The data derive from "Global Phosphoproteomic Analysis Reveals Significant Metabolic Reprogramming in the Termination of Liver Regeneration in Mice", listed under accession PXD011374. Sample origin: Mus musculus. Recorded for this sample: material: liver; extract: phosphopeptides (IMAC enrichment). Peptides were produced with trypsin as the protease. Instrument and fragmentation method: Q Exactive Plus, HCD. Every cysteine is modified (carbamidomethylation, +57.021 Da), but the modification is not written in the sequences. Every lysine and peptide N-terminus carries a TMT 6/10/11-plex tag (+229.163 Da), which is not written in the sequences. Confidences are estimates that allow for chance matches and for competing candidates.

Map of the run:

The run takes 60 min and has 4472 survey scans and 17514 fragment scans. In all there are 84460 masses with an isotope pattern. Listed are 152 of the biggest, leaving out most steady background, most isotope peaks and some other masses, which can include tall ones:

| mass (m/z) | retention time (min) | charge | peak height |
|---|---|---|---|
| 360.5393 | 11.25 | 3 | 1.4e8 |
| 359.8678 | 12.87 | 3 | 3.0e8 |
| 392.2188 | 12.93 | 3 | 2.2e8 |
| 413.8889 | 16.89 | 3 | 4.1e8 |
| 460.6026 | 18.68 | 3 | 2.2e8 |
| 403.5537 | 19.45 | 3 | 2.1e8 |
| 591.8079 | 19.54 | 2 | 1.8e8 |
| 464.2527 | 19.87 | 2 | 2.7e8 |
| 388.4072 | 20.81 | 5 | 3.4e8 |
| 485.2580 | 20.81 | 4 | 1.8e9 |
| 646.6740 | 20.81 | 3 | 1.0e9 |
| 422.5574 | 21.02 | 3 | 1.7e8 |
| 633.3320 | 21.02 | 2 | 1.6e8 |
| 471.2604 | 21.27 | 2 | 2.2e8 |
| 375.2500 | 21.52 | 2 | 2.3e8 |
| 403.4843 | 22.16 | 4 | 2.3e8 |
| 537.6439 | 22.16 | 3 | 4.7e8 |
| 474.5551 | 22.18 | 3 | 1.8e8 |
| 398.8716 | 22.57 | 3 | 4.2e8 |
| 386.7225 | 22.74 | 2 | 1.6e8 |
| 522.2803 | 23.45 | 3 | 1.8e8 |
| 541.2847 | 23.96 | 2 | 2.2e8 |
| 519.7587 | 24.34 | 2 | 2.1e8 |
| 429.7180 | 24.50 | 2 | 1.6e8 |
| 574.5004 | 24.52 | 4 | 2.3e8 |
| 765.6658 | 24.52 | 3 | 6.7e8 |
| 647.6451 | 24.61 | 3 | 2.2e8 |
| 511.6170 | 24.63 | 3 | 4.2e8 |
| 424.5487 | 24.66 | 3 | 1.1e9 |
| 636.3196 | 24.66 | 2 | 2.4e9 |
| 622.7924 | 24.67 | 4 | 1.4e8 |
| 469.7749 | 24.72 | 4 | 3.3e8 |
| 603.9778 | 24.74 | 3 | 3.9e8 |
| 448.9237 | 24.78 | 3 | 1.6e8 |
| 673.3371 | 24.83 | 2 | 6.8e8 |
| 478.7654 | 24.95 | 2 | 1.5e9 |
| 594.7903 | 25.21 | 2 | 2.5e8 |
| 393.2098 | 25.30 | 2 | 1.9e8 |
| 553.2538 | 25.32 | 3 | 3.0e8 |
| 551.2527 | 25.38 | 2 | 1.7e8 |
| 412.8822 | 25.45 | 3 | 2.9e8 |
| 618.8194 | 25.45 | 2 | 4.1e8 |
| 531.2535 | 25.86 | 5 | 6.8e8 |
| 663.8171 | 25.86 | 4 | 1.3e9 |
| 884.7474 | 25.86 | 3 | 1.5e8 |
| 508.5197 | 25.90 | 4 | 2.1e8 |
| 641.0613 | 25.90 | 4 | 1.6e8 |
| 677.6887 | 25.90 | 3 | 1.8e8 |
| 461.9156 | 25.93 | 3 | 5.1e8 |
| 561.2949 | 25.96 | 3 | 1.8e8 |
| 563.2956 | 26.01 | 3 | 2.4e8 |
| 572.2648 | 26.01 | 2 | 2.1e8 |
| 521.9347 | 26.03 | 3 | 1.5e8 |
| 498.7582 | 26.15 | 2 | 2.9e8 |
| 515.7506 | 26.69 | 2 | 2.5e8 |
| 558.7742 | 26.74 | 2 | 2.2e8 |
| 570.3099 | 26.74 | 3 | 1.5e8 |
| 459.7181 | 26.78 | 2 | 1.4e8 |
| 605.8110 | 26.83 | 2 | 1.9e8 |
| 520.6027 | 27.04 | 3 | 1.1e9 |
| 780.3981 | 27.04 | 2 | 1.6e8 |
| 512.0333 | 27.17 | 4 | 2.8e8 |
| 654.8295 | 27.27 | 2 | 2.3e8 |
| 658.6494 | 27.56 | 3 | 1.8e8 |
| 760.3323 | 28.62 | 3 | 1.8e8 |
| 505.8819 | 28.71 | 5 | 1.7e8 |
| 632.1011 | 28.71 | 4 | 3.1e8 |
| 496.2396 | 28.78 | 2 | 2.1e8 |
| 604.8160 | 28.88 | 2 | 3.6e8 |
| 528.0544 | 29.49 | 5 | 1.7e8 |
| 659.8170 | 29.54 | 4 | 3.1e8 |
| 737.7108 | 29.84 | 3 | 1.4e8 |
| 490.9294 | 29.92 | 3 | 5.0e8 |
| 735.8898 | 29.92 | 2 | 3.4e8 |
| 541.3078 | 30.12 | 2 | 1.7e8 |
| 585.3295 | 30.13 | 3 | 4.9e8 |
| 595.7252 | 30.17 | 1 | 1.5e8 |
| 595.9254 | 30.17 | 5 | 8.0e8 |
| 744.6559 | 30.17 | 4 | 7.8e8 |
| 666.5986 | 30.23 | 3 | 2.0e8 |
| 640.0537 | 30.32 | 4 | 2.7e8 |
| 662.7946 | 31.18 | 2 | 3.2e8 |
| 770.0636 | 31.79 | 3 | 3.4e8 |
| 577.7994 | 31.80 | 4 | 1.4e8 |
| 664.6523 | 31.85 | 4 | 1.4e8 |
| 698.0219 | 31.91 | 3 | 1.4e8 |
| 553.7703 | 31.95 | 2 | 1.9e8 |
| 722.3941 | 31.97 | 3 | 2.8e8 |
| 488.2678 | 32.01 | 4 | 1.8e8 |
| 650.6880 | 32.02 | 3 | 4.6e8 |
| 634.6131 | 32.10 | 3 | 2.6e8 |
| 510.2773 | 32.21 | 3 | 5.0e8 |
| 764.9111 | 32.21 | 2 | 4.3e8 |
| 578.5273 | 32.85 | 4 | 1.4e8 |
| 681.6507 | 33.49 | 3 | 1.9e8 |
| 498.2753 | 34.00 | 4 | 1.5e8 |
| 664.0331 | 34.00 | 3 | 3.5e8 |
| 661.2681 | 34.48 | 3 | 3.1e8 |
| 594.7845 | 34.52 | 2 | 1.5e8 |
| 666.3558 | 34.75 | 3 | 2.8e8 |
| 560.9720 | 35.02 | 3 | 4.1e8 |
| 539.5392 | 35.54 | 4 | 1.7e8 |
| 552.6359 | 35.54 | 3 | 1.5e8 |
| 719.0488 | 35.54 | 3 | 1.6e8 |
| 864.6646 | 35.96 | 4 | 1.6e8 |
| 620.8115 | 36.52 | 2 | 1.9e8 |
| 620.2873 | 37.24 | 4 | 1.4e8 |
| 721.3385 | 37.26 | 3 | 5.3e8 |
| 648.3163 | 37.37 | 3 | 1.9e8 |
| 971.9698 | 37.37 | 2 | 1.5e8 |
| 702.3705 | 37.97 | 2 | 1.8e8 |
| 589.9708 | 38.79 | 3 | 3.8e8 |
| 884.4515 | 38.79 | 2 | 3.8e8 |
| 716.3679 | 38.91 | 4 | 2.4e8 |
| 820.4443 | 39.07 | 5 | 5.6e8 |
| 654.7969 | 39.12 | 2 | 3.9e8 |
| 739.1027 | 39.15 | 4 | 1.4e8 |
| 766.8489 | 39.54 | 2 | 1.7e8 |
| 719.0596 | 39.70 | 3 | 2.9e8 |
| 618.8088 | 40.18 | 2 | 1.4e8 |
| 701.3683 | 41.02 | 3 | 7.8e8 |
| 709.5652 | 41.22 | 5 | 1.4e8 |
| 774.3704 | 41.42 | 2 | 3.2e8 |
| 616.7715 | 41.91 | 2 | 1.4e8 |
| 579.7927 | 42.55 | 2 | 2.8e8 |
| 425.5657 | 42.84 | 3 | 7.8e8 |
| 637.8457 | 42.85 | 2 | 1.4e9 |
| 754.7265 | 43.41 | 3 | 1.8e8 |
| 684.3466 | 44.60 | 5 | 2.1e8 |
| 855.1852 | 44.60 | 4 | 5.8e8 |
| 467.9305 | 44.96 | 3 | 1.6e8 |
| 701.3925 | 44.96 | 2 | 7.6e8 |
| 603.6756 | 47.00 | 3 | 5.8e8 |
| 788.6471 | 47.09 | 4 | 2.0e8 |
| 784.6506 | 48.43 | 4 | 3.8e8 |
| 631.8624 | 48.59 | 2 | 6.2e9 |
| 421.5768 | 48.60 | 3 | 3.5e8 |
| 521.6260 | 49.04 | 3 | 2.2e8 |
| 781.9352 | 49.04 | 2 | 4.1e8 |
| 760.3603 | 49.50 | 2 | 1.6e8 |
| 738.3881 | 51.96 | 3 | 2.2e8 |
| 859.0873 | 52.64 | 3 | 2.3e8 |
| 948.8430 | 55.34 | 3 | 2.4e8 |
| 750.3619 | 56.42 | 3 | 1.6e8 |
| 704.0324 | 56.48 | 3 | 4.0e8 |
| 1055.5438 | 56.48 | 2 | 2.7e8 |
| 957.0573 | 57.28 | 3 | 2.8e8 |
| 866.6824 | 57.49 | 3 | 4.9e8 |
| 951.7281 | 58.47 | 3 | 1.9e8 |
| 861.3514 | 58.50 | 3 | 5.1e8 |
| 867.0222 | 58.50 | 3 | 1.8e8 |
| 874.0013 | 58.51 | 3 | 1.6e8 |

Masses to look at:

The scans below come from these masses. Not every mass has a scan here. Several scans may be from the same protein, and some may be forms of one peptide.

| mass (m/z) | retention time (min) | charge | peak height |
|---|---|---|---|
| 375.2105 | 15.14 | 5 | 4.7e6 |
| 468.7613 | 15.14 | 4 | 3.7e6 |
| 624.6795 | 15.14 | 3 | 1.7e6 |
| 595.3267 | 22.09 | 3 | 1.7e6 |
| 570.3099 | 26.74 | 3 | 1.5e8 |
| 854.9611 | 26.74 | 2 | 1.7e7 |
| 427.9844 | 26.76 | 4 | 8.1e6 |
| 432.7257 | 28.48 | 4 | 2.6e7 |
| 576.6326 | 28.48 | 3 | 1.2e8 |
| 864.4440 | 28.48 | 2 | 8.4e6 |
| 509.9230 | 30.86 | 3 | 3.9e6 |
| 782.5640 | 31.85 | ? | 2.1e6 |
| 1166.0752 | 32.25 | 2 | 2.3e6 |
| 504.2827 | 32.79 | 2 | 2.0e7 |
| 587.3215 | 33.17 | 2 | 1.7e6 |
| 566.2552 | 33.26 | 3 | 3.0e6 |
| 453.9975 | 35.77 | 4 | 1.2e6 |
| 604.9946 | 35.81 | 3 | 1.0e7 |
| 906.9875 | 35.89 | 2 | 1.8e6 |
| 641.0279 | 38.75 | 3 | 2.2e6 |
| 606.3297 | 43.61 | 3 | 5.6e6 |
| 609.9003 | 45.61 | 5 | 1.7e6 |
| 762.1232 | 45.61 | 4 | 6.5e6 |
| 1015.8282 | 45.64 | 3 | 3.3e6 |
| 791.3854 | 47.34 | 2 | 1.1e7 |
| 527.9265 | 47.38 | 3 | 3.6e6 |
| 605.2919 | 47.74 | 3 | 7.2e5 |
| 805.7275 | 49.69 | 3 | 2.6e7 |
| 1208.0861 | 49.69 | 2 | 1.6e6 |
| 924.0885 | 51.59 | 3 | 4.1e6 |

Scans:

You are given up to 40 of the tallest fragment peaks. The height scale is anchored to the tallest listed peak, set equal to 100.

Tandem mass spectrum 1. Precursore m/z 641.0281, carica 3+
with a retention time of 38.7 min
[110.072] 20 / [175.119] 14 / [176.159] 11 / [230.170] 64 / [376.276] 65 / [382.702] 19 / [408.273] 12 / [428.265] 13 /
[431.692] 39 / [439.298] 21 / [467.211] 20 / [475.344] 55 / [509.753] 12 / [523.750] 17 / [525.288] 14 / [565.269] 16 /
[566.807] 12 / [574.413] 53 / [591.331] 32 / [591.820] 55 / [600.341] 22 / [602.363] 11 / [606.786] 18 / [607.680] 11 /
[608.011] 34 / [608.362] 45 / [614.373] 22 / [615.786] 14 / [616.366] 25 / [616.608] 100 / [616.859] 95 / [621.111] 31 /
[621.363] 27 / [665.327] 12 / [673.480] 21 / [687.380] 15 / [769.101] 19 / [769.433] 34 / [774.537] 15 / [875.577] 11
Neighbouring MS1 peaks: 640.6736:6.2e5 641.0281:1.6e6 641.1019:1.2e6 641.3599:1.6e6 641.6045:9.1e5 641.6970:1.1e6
Assigned peaks: y1 (376.28), intact tag (230.17), y2 (475.34), y3 (574.41), b5^2 (431.69), y4 (673.48), b6^2 (467.21), Imm-H (110.07), b5-H3PO4^2 (382.70), b7^2 (523.75), b8-H2O^2 (565.27), y5 (774.54), b8-H3PO4^2 (525.29), b10-H2O^2 (665.33), y6 (875.58)
Rank 1: HRS(+79.97)GDALTTVVVK 0.99

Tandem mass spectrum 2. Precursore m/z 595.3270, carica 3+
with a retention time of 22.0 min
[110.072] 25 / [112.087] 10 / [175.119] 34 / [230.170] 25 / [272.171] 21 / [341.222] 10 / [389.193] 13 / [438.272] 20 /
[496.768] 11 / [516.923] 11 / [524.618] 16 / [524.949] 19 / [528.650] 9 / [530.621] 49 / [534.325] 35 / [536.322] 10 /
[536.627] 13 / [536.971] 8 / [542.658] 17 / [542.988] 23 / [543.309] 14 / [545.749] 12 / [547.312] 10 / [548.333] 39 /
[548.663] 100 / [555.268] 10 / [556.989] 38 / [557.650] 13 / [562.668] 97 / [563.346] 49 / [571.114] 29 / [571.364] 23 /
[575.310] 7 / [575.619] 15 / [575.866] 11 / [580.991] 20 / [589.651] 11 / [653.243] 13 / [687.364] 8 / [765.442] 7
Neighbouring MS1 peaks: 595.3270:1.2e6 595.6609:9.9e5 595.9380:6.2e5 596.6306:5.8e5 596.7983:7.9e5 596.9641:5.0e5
Assigned peaks: none made
Rank 1: no reliable match

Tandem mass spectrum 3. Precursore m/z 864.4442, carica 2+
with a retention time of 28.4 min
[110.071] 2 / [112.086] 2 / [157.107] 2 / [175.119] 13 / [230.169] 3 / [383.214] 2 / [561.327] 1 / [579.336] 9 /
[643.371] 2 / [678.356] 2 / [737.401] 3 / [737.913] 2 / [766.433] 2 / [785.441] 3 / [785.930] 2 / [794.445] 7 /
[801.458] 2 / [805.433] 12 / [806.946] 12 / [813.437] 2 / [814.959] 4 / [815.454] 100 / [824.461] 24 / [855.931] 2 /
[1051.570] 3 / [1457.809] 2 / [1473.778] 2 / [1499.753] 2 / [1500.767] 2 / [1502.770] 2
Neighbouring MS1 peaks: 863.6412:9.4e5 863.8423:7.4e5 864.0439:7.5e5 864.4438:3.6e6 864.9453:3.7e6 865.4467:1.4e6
Assigned peaks: parent-H3PO4^2 (815.45), y1 (175.12), y7 (805.43), y5 (579.34), intact tag (230.17), b7-H3PO4 (1051.57), Imm-R-NH3 (112.09), Imm-H (110.07), b3 (643.37), y1-H2O (157.11), parent-NH3^2 (855.93), y3 (383.21)
Rank 1: QERLS(+79.97)PEPVAHR 0.90

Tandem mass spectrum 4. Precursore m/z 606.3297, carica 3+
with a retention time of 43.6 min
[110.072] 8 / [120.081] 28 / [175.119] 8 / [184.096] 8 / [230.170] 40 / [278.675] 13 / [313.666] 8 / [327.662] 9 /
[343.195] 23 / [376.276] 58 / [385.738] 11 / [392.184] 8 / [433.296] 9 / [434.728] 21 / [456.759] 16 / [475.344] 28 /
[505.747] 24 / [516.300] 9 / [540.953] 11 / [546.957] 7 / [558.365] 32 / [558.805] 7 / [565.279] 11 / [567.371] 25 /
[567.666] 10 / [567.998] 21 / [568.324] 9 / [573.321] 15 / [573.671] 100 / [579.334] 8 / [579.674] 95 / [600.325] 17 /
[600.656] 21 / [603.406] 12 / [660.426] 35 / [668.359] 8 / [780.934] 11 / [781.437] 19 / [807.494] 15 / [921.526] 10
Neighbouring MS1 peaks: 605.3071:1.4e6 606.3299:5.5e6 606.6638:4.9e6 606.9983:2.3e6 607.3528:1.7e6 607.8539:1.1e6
Assigned peaks: parent-H3PO4^3 (573.67), y1 (376.28), intact tag (230.17), y4 (660.43), Imm-F (120.08), y2 (475.34), b6^2 (505.75), b4-H3PO4^2 (343.20), parent-NH3^3 (600.66), parent-H2O^3 (600.33), b6-H3PO4^2 (456.76), y5 (807.49), b3-H3PO4^2 (278.68), y3 (603.41), b3^2 (327.66), b4^2 (392.18), b8-H3PO4^2 (558.81)
Rank 1: TRS(+79.97)EINFGQVK 0.70; or T(+79.97)RSEINFGQVK 0.30

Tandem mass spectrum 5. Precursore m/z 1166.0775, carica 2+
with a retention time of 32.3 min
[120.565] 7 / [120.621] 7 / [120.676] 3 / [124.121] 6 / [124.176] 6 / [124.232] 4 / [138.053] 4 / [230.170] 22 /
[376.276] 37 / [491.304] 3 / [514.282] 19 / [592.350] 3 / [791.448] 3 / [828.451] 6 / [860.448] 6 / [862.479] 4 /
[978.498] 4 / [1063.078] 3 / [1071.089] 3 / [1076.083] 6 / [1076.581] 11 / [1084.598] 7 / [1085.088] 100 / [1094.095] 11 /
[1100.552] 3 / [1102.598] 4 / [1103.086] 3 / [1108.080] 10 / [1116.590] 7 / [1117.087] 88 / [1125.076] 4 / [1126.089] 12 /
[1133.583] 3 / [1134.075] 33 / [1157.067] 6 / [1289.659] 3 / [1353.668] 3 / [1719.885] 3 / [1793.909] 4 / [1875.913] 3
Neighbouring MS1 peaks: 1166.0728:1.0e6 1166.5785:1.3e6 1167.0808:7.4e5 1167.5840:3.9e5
Assigned peaks: parent-H3PO4^2 (1117.09), y1 (376.28), parent-CH4SO^2 (1134.08), intact tag (230.17), b3-H3PO4 (514.28), y14^2 (860.45), parent-H2O^2 (1157.07), y14-CH4SO^2 (828.45), b6 (978.50), y6 (862.48), y3 (592.35), y2 (491.30), y11-CH4SO (1289.66), y14 (1719.89), y11 (1353.67), y5 (791.45)
Rank 1: SQS(+79.97)PLRGGM(+15.99)TEAAQTDK 0.75; or S(+79.97)QSPLRGGM(+15.99)TEAAQTDK 0.15

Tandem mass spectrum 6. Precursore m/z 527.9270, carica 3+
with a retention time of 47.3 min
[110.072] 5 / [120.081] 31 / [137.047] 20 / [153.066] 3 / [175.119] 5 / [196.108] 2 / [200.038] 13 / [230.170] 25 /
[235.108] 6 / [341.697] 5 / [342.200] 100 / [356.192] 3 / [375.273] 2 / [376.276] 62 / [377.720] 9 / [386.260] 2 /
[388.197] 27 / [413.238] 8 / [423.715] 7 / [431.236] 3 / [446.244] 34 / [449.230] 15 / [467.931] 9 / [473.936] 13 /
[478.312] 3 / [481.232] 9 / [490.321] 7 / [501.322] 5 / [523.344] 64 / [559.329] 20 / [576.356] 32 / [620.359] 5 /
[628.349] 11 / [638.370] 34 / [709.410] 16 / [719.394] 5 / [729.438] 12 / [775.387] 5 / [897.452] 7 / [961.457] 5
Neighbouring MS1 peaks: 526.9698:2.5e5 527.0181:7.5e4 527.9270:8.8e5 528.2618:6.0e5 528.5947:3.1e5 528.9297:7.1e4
Assigned peaks: y2 (523.34), y1 (376.28), b2 (446.24), y3 (638.37), Imm-F (120.08), intact tag (230.17), b3 (559.33), y4 (709.41), b4-H3PO4 (628.35), y3-H2O (620.36), b7-H3PO4 (961.46), b5-H3PO4 (775.39)
Rank 1: TDIS(+79.97)M(+15.99)ADFK 0.99

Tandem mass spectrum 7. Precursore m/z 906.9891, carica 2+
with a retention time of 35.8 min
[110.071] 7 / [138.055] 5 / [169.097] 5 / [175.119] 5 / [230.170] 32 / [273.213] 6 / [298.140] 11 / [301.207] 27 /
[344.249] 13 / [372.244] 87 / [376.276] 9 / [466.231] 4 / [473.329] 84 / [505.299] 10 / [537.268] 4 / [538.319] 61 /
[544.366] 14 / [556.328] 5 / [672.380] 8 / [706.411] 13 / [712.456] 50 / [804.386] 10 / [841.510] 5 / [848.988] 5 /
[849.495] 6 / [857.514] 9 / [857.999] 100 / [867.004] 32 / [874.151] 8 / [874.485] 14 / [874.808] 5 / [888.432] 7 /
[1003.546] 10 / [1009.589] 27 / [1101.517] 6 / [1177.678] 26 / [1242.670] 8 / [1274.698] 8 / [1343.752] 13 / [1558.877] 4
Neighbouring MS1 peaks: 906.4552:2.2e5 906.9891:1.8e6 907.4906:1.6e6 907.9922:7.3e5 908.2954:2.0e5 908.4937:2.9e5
Assigned peaks: parent-H3PO4^2 (858.00), b2 (372.24), y2 (473.33), b4-H3PO4 (538.32), y5 (712.46), intact tag (230.17), b1 (301.21), y8 (1009.59), y10 (1177.68), y3 (544.37), a2 (344.25), y12-H3PO4 (1343.75), b6-H3PO4 (706.41), int(PAE) (298.14), b6 (804.39), b9-H3PO4 (1003.55), y8^2 (505.30), y1 (376.28), b12-H3PO4 (1242.67), y12-H3PO4^2 (672.38), a1 (273.21), b9 (1101.52), int(AP) (169.10), int(PAPAE) (466.23), int(PAEPAA) (537.27)
Rank 1: AAPS(+79.97)PAPAEPAAPK 0.99

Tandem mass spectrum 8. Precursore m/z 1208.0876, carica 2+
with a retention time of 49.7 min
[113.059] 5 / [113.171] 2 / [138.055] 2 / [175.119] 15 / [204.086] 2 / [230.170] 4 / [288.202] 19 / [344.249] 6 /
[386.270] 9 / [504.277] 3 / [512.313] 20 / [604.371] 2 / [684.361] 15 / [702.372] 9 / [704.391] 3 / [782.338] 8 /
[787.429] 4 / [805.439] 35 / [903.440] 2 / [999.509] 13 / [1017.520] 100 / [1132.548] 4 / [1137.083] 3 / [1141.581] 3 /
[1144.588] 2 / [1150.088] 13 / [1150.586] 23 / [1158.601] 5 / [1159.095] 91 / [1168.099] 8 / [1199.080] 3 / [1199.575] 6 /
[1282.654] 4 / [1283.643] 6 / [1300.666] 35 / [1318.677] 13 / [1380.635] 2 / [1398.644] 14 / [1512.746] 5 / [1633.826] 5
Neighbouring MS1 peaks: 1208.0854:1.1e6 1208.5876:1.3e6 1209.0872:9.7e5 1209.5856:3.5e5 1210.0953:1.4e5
Assigned peaks: y9 (1017.52), parent-H3PO4^2 (1159.10), b11-H3PO4 (1300.67), y7 (805.44), b3-H3PO4 (512.31), y2 (288.20), b5-H3PO4 (684.36), y1 (175.12), b11 (1398.64), y9-H2O (999.51), b1 (386.27), b5 (782.34), parent-NH3^2 (1199.58), y15 (1633.83), b13-H3PO4 (1512.75), intact tag (230.17), y7-H2O (787.43), y10 (1132.55), parent-H2O^2 (1199.08), y4 (504.28), y6 (704.39), y17^2 (903.44), b11-H2O (1380.64)
Rank 1: RGS(+79.97)GDTSSLIDPDTSLSELR 0.98

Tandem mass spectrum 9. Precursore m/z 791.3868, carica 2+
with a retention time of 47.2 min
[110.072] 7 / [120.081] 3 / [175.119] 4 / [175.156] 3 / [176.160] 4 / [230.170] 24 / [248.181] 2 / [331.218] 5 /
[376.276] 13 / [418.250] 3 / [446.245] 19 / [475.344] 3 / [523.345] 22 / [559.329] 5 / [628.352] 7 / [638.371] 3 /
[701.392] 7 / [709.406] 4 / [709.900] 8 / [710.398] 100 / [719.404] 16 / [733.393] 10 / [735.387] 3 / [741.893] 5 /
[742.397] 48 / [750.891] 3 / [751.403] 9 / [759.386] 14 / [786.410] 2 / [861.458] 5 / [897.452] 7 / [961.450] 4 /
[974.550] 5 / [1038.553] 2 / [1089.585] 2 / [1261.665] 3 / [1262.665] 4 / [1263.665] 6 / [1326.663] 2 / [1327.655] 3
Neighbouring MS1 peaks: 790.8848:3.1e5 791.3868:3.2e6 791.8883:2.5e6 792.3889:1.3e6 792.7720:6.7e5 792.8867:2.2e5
Same neutral mass as scan 6, in a different charge state and at about the same time. The peaks in common include that scan's b2, b3, y1, y2, y3 and y4.
Assigned peaks: parent-H3PO4^2 (742.40), intact tag (230.17), y2 (523.35), b2 (446.25), parent-CH4SO^2 (759.39), y1 (376.28), b4-H3PO4 (628.35), b1 (331.22), b3 (559.33), b7-H3PO4 (961.45), y4 (709.41), Imm-F (120.08), a2 (418.25), y3 (638.37), y7-H3PO4 (1038.55)
Rank 1: TDIS(+79.97)M(+15.99)ADFK 0.99

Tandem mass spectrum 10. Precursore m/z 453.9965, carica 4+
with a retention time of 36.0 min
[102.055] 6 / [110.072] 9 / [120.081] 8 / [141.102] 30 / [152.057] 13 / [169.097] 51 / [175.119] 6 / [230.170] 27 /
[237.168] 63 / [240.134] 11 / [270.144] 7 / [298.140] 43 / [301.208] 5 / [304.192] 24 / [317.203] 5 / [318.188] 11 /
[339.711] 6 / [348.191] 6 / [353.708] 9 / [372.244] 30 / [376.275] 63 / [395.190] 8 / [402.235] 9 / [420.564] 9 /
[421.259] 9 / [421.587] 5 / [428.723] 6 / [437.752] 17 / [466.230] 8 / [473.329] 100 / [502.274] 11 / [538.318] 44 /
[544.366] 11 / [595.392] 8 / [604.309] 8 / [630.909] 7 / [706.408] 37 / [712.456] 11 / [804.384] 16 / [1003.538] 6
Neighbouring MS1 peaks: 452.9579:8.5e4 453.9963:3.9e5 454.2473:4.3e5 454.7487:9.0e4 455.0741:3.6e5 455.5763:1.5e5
Same neutral mass as scan 7, at another charge and at about the same time. Shared peaks include scan 7's b1, b2, b6, y1, y2, y3 and y5.
Assigned peaks: y2 (473.33), y2^2 (237.17), y1 (376.28), int(AP) (169.10), b4-H3PO4 (538.32), int(PAE) (298.14), b6-H3PO4 (706.41), b2 (372.24), int(AP-CO) (141.10), intact tag (230.17), b6 (804.38), y5 (712.46), int(APA) (240.13), y3 (544.37), int(PAPAE) (466.23), int(PAEP) (395.19), Imm-E (102.06), b9-H3PO4 (1003.54), b1 (301.21)
Rank 1: AAPS(+79.97)PAPAEPAAPK 0.99

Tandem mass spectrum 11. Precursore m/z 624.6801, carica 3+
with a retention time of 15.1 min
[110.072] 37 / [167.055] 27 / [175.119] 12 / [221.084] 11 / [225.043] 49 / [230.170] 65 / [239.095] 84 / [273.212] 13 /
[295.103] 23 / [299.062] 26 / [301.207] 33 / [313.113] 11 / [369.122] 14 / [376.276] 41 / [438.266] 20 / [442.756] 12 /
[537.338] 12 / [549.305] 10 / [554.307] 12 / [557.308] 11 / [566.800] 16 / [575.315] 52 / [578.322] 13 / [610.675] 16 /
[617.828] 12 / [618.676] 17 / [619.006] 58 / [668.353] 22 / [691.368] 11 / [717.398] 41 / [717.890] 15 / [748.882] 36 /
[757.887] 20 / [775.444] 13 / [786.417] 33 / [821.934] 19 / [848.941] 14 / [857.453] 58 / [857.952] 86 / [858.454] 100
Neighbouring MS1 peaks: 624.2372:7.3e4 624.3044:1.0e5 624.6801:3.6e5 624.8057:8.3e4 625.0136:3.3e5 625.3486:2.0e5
Assigned peaks: intact tag (230.17), parent-NH3^3 (619.01), y1 (376.28), y4 (717.40), Imm-H (110.07), b11^2 (748.88), b1 (301.21), y11^2 (786.42), y9^2 (668.35), b2 (438.27), parent-H2O^3 (618.68), y10^2 (717.89), a1 (273.21), b5 (775.44), b8^2 (578.32), b3 (537.34), y8^2 (617.83), b10^2 (691.37), y7^2 (549.31)
Rank 1: AHVTHHSRPEDK 0.99

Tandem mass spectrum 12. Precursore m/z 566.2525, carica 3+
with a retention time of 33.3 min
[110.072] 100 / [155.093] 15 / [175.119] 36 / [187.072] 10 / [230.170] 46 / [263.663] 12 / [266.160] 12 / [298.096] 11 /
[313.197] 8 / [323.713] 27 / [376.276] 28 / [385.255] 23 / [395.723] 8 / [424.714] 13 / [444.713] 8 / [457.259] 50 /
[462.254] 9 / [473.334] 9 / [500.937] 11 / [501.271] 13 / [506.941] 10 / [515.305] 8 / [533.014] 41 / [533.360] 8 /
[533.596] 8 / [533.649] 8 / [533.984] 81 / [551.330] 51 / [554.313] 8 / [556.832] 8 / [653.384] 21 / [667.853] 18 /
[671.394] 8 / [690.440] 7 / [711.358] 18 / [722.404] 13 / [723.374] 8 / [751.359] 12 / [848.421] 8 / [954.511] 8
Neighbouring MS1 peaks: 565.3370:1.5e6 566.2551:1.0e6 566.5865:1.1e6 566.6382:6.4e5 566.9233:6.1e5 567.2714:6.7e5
Assigned peaks: Imm-H (110.07), y5-H3PO4 (551.33), b3-H3PO4 (457.26), intact tag (230.17), y1 (175.12), y3 (385.26), b5-H3PO4 (653.38), y6-H3PO4 (711.36), y7-H3PO4^2 (424.71), b5 (751.36), int(HC) (298.10), b4-H3PO4 (554.31), y7-H3PO4 (848.42), parent-H3PO4^3 (533.60), b6-H3PO4^2 (395.72), b6^2 (444.71)
Rank 1: SGT(+79.97)PVHCPS(+79.97)PIR 0.75; or S(+79.97)GTPVHCPS(+79.97)PIR 0.20

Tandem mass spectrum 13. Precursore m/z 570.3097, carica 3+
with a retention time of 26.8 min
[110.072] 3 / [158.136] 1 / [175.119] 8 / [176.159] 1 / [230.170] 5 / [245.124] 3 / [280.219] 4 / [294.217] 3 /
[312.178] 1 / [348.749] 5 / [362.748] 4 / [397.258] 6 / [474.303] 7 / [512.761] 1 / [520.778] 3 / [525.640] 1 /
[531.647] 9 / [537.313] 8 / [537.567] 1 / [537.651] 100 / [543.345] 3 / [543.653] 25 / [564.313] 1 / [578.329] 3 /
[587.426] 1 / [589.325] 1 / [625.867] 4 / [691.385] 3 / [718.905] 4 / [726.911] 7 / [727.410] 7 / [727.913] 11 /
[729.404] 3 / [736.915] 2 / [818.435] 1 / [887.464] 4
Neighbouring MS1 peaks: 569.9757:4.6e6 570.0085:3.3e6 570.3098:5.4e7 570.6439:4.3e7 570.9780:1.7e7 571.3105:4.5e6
Assigned peaks: parent-H3PO4^3 (537.65), y1 (175.12), y4 (474.30), b3-H3PO4^2 (397.26), intact tag (230.17), b7-H3PO4^2 (625.87), y8-H3PO4 (887.46), b2^2 (362.75), Imm-H (110.07), y2-NH3 (245.12), b1^2 (294.22), b1 (587.43), y7 (818.44), y9-H3PO4^2 (512.76), parent-H2O^3 (564.31), y5 (589.33)
Rank 1: KHS(+79.97)QTDLVSR 0.99

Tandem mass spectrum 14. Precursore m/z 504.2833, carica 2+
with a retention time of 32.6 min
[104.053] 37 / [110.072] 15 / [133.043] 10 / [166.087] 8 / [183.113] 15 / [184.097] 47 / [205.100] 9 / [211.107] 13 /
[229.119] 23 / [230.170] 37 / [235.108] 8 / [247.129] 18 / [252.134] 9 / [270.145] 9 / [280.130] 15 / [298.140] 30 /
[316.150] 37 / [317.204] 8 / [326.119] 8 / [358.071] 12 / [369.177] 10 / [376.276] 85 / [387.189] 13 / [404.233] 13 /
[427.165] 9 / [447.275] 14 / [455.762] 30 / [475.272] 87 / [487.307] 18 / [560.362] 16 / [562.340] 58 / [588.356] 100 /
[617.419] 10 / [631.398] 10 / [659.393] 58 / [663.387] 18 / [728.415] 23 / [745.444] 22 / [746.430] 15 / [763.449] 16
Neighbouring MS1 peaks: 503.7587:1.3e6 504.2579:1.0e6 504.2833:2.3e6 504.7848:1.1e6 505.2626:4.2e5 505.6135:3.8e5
Assigned peaks: none made
Rank 1: no confident match

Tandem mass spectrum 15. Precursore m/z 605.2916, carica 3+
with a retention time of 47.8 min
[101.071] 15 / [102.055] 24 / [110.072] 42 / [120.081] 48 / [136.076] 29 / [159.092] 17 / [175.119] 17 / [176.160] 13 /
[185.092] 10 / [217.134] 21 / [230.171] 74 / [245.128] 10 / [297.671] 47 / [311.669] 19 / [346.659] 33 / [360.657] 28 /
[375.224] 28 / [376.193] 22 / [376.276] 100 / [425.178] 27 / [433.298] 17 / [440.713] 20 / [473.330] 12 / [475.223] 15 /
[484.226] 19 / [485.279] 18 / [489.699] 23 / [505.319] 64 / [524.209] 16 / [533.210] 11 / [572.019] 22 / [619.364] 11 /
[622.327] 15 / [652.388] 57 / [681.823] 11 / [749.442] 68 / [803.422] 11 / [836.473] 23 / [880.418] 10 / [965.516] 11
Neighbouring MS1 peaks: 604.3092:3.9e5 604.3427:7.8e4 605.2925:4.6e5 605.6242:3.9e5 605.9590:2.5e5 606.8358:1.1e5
Assigned peaks: y1 (376.28), intact tag (230.17), y4 (749.44), y2 (505.32), y3 (652.39), Imm-F (120.08), Imm-H (110.07), b3^2 (360.66), y4^2 (375.22), b4^2 (425.18), Imm-E (102.06), b5^2 (489.70), y5 (836.47), b4-H3PO4^2 (376.19), int(PF-CO) (217.13), b5-H3PO4^2 (440.71), b6-H3PO4^2 (484.23), b3-H3PO4^2 (311.67), Imm-W (159.09), b6-H2O^2 (524.21), b3-H3PO4 (622.33), y6 (965.52), b6^2 (533.21), b5-H3PO4 (880.42), int(PF) (245.13), int(SP) (185.09)
Rank 1: S(+79.97)WHEESPFEK 0.99

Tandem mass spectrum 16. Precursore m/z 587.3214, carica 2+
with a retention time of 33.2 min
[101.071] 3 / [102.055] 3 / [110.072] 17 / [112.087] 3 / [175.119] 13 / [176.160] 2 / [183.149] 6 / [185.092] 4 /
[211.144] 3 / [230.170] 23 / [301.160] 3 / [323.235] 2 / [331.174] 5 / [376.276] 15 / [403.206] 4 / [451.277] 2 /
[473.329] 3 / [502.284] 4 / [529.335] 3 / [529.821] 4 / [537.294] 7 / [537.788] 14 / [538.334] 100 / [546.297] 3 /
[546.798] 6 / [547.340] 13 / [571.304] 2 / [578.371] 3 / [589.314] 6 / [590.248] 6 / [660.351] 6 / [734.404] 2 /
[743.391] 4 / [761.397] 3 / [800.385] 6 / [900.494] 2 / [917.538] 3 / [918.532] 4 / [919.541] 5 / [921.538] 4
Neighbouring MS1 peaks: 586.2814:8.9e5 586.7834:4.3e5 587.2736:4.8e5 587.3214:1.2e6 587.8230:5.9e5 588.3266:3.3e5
Assigned peaks: none made
Rank 1: no confident match

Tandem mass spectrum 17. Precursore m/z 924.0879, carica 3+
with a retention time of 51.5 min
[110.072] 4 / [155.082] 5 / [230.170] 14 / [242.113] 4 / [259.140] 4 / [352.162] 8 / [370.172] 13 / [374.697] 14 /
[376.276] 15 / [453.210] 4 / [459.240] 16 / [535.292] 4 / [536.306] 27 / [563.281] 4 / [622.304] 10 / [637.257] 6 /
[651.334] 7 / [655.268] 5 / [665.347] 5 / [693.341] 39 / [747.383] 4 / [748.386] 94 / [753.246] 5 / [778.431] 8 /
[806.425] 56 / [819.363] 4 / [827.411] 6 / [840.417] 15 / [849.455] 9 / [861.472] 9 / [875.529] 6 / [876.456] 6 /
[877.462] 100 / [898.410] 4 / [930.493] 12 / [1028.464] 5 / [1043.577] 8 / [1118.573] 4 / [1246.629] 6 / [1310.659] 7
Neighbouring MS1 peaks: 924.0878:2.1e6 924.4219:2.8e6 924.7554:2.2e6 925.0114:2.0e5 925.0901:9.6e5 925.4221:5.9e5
Assigned peaks: b7 (877.46), y4 (748.39), b6 (806.43), b5 (693.34), y2 (536.31), b3 (459.24), y1 (376.28), intact tag (230.17), y4^2 (374.70), int(PGSQ) (370.17), y6-H3PO4 (930.49), b4 (622.30), y5 (861.47), a6 (778.43), y7-H3PO4 (1043.58), y3 (651.33), b11 (1246.63), a5 (665.35), int(PG) (155.08), y6 (1028.46), int(PGS) (242.11), b10 (1118.57), y14-H3PO4^2 (898.41)
Rank 1: GGDYALAPGSQTS(+79.97)DLS(+79.97)LPDCK 0.65; or GGDYALAPGSQT(+79.97)SDLS(+79.97)LPDCK 0.35

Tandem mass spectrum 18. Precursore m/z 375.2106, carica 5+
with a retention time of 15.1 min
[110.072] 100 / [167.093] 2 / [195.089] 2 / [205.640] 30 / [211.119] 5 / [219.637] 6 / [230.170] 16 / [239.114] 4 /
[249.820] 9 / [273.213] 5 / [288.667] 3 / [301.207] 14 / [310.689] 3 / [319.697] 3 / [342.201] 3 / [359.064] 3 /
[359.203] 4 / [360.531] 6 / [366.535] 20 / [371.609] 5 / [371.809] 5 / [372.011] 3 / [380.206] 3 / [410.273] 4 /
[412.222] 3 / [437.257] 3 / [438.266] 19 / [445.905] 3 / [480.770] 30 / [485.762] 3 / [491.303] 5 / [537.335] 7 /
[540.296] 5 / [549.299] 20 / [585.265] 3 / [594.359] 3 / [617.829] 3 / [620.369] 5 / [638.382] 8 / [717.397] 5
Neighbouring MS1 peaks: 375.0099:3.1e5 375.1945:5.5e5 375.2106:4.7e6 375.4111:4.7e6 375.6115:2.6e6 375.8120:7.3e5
The same neutral mass as scan 11, in a different charge state and at about the same time. Recurring here: that scan's b1, b2, b3, y4, y7^2 and y8^2.
Assigned peaks: Imm-H (110.07), y6^2 (480.77), y7^3 (366.54), y7^2 (549.30), b2 (438.27), intact tag (230.17), b1 (301.21), b4 (638.38), b3 (537.34), b2^2 (219.64), b4-H2O (620.37), a1 (273.21), y2 (491.30), y7-H2O^2 (540.30), y4 (717.40), parent-NH3^5 (371.81), int(TH-CO) (211.12), parent-H2O^5 (371.61), int(TH) (239.11), a2 (410.27), y4^2 (359.20), y8^2 (617.83), y8^3 (412.22), b4-H2O^2 (310.69), parent-NH3^5 isotope (372.01), y5^2 (437.26), b4^2 (319.70), y9^3 (445.91)
Rank 1: AHVTHHSRPEDK 0.99

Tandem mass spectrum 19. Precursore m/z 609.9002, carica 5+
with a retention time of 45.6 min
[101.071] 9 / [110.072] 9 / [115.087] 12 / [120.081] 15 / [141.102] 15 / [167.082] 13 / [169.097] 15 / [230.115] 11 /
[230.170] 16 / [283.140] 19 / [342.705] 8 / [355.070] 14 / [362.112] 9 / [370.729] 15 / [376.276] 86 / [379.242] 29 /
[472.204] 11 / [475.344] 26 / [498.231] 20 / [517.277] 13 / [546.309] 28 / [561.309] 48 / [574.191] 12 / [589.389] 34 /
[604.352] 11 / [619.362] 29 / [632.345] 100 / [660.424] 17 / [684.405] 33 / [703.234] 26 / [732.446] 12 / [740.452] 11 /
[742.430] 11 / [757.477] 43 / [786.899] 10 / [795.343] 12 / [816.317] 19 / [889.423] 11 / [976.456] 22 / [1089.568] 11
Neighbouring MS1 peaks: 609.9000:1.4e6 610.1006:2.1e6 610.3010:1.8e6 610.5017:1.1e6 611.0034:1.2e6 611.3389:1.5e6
Assigned peaks: b4 (632.35), y1 (376.28), b3 (561.31), y5 (757.48), y3 (589.39), y5^2 (379.24), y2 (475.34), int(PPS(+79.97)PDE) (703.23), b7 (976.46), int(PGSQQ) (498.23), int(PAN) (283.14), y4 (660.42), intact tag (230.17), int(AP) (169.10), int(AP-CO) (141.10), y5-NH3^2 (370.73), int(PPS(+79.97)PD) (574.19), b6 (889.42), a4 (604.35), y5-NH3 (740.45), y12^2 (786.90), Imm-Q (101.07), int(PPS(+79.97)) (362.11)
Rank 1: TTEAPCSPGSQQPPS(+79.97)PDELPANVK 0.85

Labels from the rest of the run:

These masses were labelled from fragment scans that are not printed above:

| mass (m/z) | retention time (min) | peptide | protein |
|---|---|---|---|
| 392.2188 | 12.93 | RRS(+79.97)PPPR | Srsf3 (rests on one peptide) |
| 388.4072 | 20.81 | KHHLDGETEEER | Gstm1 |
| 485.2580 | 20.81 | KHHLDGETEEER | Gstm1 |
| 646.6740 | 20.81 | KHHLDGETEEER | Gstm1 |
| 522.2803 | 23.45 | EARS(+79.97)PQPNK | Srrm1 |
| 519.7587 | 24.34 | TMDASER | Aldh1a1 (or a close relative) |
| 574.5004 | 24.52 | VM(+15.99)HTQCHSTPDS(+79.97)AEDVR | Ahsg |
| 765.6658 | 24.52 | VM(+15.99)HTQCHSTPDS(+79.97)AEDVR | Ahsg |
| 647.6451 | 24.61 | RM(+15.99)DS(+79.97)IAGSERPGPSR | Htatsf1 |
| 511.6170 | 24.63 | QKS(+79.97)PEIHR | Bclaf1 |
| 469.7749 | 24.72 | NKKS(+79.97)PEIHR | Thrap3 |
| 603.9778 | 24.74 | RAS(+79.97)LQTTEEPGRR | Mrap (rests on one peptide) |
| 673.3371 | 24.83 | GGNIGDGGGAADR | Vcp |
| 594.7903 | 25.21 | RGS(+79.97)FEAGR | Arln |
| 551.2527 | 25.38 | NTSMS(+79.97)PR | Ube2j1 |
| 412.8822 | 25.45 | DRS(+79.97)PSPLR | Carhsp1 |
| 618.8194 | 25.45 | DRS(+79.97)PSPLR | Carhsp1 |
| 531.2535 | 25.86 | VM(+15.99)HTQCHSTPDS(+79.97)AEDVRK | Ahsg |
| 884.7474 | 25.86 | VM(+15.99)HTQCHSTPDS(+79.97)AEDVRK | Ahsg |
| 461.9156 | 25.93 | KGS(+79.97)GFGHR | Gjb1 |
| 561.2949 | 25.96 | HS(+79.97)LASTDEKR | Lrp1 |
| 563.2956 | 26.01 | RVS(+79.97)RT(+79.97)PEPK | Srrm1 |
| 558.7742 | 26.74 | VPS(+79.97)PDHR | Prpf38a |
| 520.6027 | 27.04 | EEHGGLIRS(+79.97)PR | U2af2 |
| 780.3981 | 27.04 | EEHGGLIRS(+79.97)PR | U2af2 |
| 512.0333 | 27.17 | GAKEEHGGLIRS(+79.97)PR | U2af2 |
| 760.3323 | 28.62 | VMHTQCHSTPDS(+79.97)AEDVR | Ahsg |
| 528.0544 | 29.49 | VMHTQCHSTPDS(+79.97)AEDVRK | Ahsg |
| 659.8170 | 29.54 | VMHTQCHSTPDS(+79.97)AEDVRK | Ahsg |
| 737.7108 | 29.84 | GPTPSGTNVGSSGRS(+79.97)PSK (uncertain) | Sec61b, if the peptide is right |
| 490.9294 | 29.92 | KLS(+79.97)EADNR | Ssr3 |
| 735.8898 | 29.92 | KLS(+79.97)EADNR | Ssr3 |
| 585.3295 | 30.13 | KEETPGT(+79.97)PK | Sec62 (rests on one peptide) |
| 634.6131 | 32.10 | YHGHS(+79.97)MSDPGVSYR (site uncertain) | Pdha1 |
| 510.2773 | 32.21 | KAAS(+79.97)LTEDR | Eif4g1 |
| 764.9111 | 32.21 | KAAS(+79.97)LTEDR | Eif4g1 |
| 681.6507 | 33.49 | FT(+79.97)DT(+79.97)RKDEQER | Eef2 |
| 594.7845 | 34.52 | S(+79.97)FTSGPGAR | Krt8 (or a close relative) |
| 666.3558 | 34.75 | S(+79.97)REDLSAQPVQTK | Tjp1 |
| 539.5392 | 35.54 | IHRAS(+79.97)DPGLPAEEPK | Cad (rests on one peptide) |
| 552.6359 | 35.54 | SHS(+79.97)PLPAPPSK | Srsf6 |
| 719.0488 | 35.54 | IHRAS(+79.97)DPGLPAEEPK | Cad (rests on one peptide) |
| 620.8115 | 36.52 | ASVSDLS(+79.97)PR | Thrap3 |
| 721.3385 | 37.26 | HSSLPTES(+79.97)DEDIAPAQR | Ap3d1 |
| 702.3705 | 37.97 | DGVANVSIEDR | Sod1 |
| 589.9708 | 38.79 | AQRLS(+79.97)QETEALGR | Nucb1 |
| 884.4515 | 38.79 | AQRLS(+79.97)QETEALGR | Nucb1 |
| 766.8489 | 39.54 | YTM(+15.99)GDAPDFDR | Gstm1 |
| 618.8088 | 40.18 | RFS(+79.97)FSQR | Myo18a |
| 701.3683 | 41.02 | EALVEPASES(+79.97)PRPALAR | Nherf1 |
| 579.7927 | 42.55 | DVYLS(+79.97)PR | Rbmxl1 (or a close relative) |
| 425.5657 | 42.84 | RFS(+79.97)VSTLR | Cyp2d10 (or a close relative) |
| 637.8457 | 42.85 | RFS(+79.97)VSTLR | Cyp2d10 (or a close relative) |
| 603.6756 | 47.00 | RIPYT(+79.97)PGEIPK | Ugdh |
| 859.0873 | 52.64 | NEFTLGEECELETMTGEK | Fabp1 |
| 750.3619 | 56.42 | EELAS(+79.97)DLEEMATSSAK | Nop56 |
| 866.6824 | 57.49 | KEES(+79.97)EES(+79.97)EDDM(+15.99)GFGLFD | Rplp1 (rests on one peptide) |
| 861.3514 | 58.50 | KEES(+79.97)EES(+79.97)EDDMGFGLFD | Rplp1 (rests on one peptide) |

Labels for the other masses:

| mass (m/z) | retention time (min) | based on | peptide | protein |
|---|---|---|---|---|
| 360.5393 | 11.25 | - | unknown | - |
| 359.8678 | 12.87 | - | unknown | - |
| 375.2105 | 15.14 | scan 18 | AHVTHHSRPEDK | H2-K1 |
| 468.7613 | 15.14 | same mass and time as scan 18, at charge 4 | AHVTHHSRPEDK | H2-K1 |
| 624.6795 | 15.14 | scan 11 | AHVTHHSRPEDK | H2-K1 |
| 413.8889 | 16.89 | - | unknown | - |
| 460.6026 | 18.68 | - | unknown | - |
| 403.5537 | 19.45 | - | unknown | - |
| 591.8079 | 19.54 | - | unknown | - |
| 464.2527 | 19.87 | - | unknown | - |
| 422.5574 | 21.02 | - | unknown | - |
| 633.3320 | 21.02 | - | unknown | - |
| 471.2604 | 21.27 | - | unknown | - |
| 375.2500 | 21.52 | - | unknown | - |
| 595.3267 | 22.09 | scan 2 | unknown | - |
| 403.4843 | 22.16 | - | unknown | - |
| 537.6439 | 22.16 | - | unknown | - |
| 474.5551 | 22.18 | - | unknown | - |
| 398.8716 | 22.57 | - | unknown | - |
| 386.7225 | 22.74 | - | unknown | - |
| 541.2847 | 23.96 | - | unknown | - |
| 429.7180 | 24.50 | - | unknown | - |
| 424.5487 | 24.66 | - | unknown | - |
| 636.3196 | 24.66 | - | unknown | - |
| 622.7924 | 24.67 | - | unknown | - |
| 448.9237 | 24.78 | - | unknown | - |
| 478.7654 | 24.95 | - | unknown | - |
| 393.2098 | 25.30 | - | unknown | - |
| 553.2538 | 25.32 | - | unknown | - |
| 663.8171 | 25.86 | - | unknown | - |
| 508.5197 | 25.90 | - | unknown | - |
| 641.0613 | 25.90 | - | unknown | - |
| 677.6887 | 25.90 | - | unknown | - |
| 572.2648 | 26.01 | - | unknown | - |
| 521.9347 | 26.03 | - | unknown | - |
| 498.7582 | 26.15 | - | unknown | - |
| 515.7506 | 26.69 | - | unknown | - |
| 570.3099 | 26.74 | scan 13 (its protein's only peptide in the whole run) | KHS(+79.97)QTDLVSR | Trp53i11 (rests on one peptide) |
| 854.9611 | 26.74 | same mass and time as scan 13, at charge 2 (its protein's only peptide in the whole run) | KHS(+79.97)QTDLVSR | Trp53i11 (rests on one peptide) |
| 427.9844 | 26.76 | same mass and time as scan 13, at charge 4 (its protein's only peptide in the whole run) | KHS(+79.97)QTDLVSR | Trp53i11 (rests on one peptide) |
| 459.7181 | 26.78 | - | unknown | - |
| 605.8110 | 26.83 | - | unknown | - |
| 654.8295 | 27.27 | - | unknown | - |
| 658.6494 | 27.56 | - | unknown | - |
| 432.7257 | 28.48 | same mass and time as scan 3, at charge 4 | QERLS(+79.97)PEPVAHR | Snip1 |
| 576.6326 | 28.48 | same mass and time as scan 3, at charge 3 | QERLS(+79.97)PEPVAHR | Snip1 |
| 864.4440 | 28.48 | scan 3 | QERLS(+79.97)PEPVAHR | Snip1 |
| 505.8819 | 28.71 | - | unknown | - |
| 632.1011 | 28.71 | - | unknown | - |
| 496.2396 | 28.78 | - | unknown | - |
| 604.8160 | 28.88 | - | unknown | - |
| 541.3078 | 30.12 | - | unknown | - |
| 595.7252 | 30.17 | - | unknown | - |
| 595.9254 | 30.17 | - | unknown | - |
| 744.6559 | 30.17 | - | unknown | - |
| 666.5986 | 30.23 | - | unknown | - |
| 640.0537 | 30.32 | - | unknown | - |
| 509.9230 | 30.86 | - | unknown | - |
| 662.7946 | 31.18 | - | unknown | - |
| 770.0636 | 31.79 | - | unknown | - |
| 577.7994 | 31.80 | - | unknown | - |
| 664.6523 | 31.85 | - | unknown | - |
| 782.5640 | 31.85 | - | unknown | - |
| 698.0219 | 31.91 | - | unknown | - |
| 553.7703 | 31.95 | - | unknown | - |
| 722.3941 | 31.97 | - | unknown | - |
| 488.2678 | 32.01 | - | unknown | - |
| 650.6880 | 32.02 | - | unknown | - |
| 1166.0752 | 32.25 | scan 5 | SQS(+79.97)PLRGGM(+15.99)TEAAQTDK (site uncertain) | Bag3 |
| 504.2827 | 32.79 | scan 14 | unknown | - |
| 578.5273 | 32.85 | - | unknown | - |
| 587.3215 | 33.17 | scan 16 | unknown | - |
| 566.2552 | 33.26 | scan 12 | SGT(+79.97)PVHCPS(+79.97)PIR (site uncertain) | Bag3 |
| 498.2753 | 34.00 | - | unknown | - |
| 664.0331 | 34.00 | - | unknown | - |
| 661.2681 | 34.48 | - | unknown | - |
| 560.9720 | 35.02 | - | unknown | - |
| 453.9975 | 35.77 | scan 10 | AAPS(+79.97)PAPAEPAAPK | Bag3 |
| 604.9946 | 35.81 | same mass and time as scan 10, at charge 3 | AAPS(+79.97)PAPAEPAAPK | Bag3 |
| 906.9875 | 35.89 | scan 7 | AAPS(+79.97)PAPAEPAAPK | Bag3 |
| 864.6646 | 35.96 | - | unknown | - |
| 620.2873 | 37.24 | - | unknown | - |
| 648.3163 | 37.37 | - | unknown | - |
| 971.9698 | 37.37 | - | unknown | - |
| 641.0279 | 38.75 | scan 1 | HRS(+79.97)GDALTTVVVK | Snip1 |
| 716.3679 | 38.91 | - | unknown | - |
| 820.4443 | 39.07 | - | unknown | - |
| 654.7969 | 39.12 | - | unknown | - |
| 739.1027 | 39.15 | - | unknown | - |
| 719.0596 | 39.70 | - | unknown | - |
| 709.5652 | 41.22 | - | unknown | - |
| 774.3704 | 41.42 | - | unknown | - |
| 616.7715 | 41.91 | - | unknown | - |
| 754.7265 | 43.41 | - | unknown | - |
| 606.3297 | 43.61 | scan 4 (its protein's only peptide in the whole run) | TRS(+79.97)EINFGQVK (site uncertain) | Map4k3 (rests on one peptide) |
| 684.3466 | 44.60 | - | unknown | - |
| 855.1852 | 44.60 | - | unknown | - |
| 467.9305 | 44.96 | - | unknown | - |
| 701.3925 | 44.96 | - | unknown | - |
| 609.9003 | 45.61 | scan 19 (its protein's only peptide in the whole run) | TTEAPCSPGSQQPPS(+79.97)PDELPANVK | Scrib (rests on one peptide) |
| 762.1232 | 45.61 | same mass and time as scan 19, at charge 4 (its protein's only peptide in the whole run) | TTEAPCSPGSQQPPS(+79.97)PDELPANVK | Scrib (rests on one peptide) |
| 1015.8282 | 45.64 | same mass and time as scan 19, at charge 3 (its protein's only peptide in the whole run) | TTEAPCSPGSQQPPS(+79.97)PDELPANVK | Scrib (rests on one peptide) |
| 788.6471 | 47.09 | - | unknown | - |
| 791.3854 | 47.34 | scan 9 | TDIS(+79.97)M(+15.99)ADFK | Pigr |
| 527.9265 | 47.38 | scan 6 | TDIS(+79.97)M(+15.99)ADFK | Pigr |
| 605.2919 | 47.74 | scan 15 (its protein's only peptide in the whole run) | S(+79.97)WHEESPFEK | Dusp16 (rests on one peptide) |
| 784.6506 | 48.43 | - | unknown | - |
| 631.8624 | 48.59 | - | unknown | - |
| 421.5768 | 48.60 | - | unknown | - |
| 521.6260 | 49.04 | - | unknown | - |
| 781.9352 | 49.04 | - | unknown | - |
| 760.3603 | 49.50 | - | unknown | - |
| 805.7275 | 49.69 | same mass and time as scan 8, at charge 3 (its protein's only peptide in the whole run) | RGS(+79.97)GDTSSLIDPDTSLSELR | Lrrfip2 (rests on one peptide) |
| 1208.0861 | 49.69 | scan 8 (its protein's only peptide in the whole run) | RGS(+79.97)GDTSSLIDPDTSLSELR | Lrrfip2 (rests on one peptide) |
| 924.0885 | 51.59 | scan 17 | GGDYALAPGSQTS(+79.97)DLS(+79.97)LPDCK (site uncertain) | H2-K1 |
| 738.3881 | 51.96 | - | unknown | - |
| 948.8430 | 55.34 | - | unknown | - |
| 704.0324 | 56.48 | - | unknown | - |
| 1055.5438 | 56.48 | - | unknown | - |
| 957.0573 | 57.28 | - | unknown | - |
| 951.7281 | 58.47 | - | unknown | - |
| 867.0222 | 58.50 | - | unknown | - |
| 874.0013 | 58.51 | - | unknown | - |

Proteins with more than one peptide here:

- Scans 1 and 3: 2 peptides of Smad nuclear-interacting protein 1 (Snip1, Q8BIZ6). These scans cover residues 16-40 of its 383 residues.
- Scans 5, 7, 10 and 12: 3 peptides of BAG family molecular chaperone regulator 3 (Bag3, Q9JLV1). These scans cover residues 136-152, 289-300 and 401-414 of its 577 residues.
- Scans 11, 17 and 18: 2 peptides of H-2 class I histocompatibility antigen, K-Q alpha chain (H2-K1, P14428). These scans cover residues 168-179 and 298-318 of its 328 residues.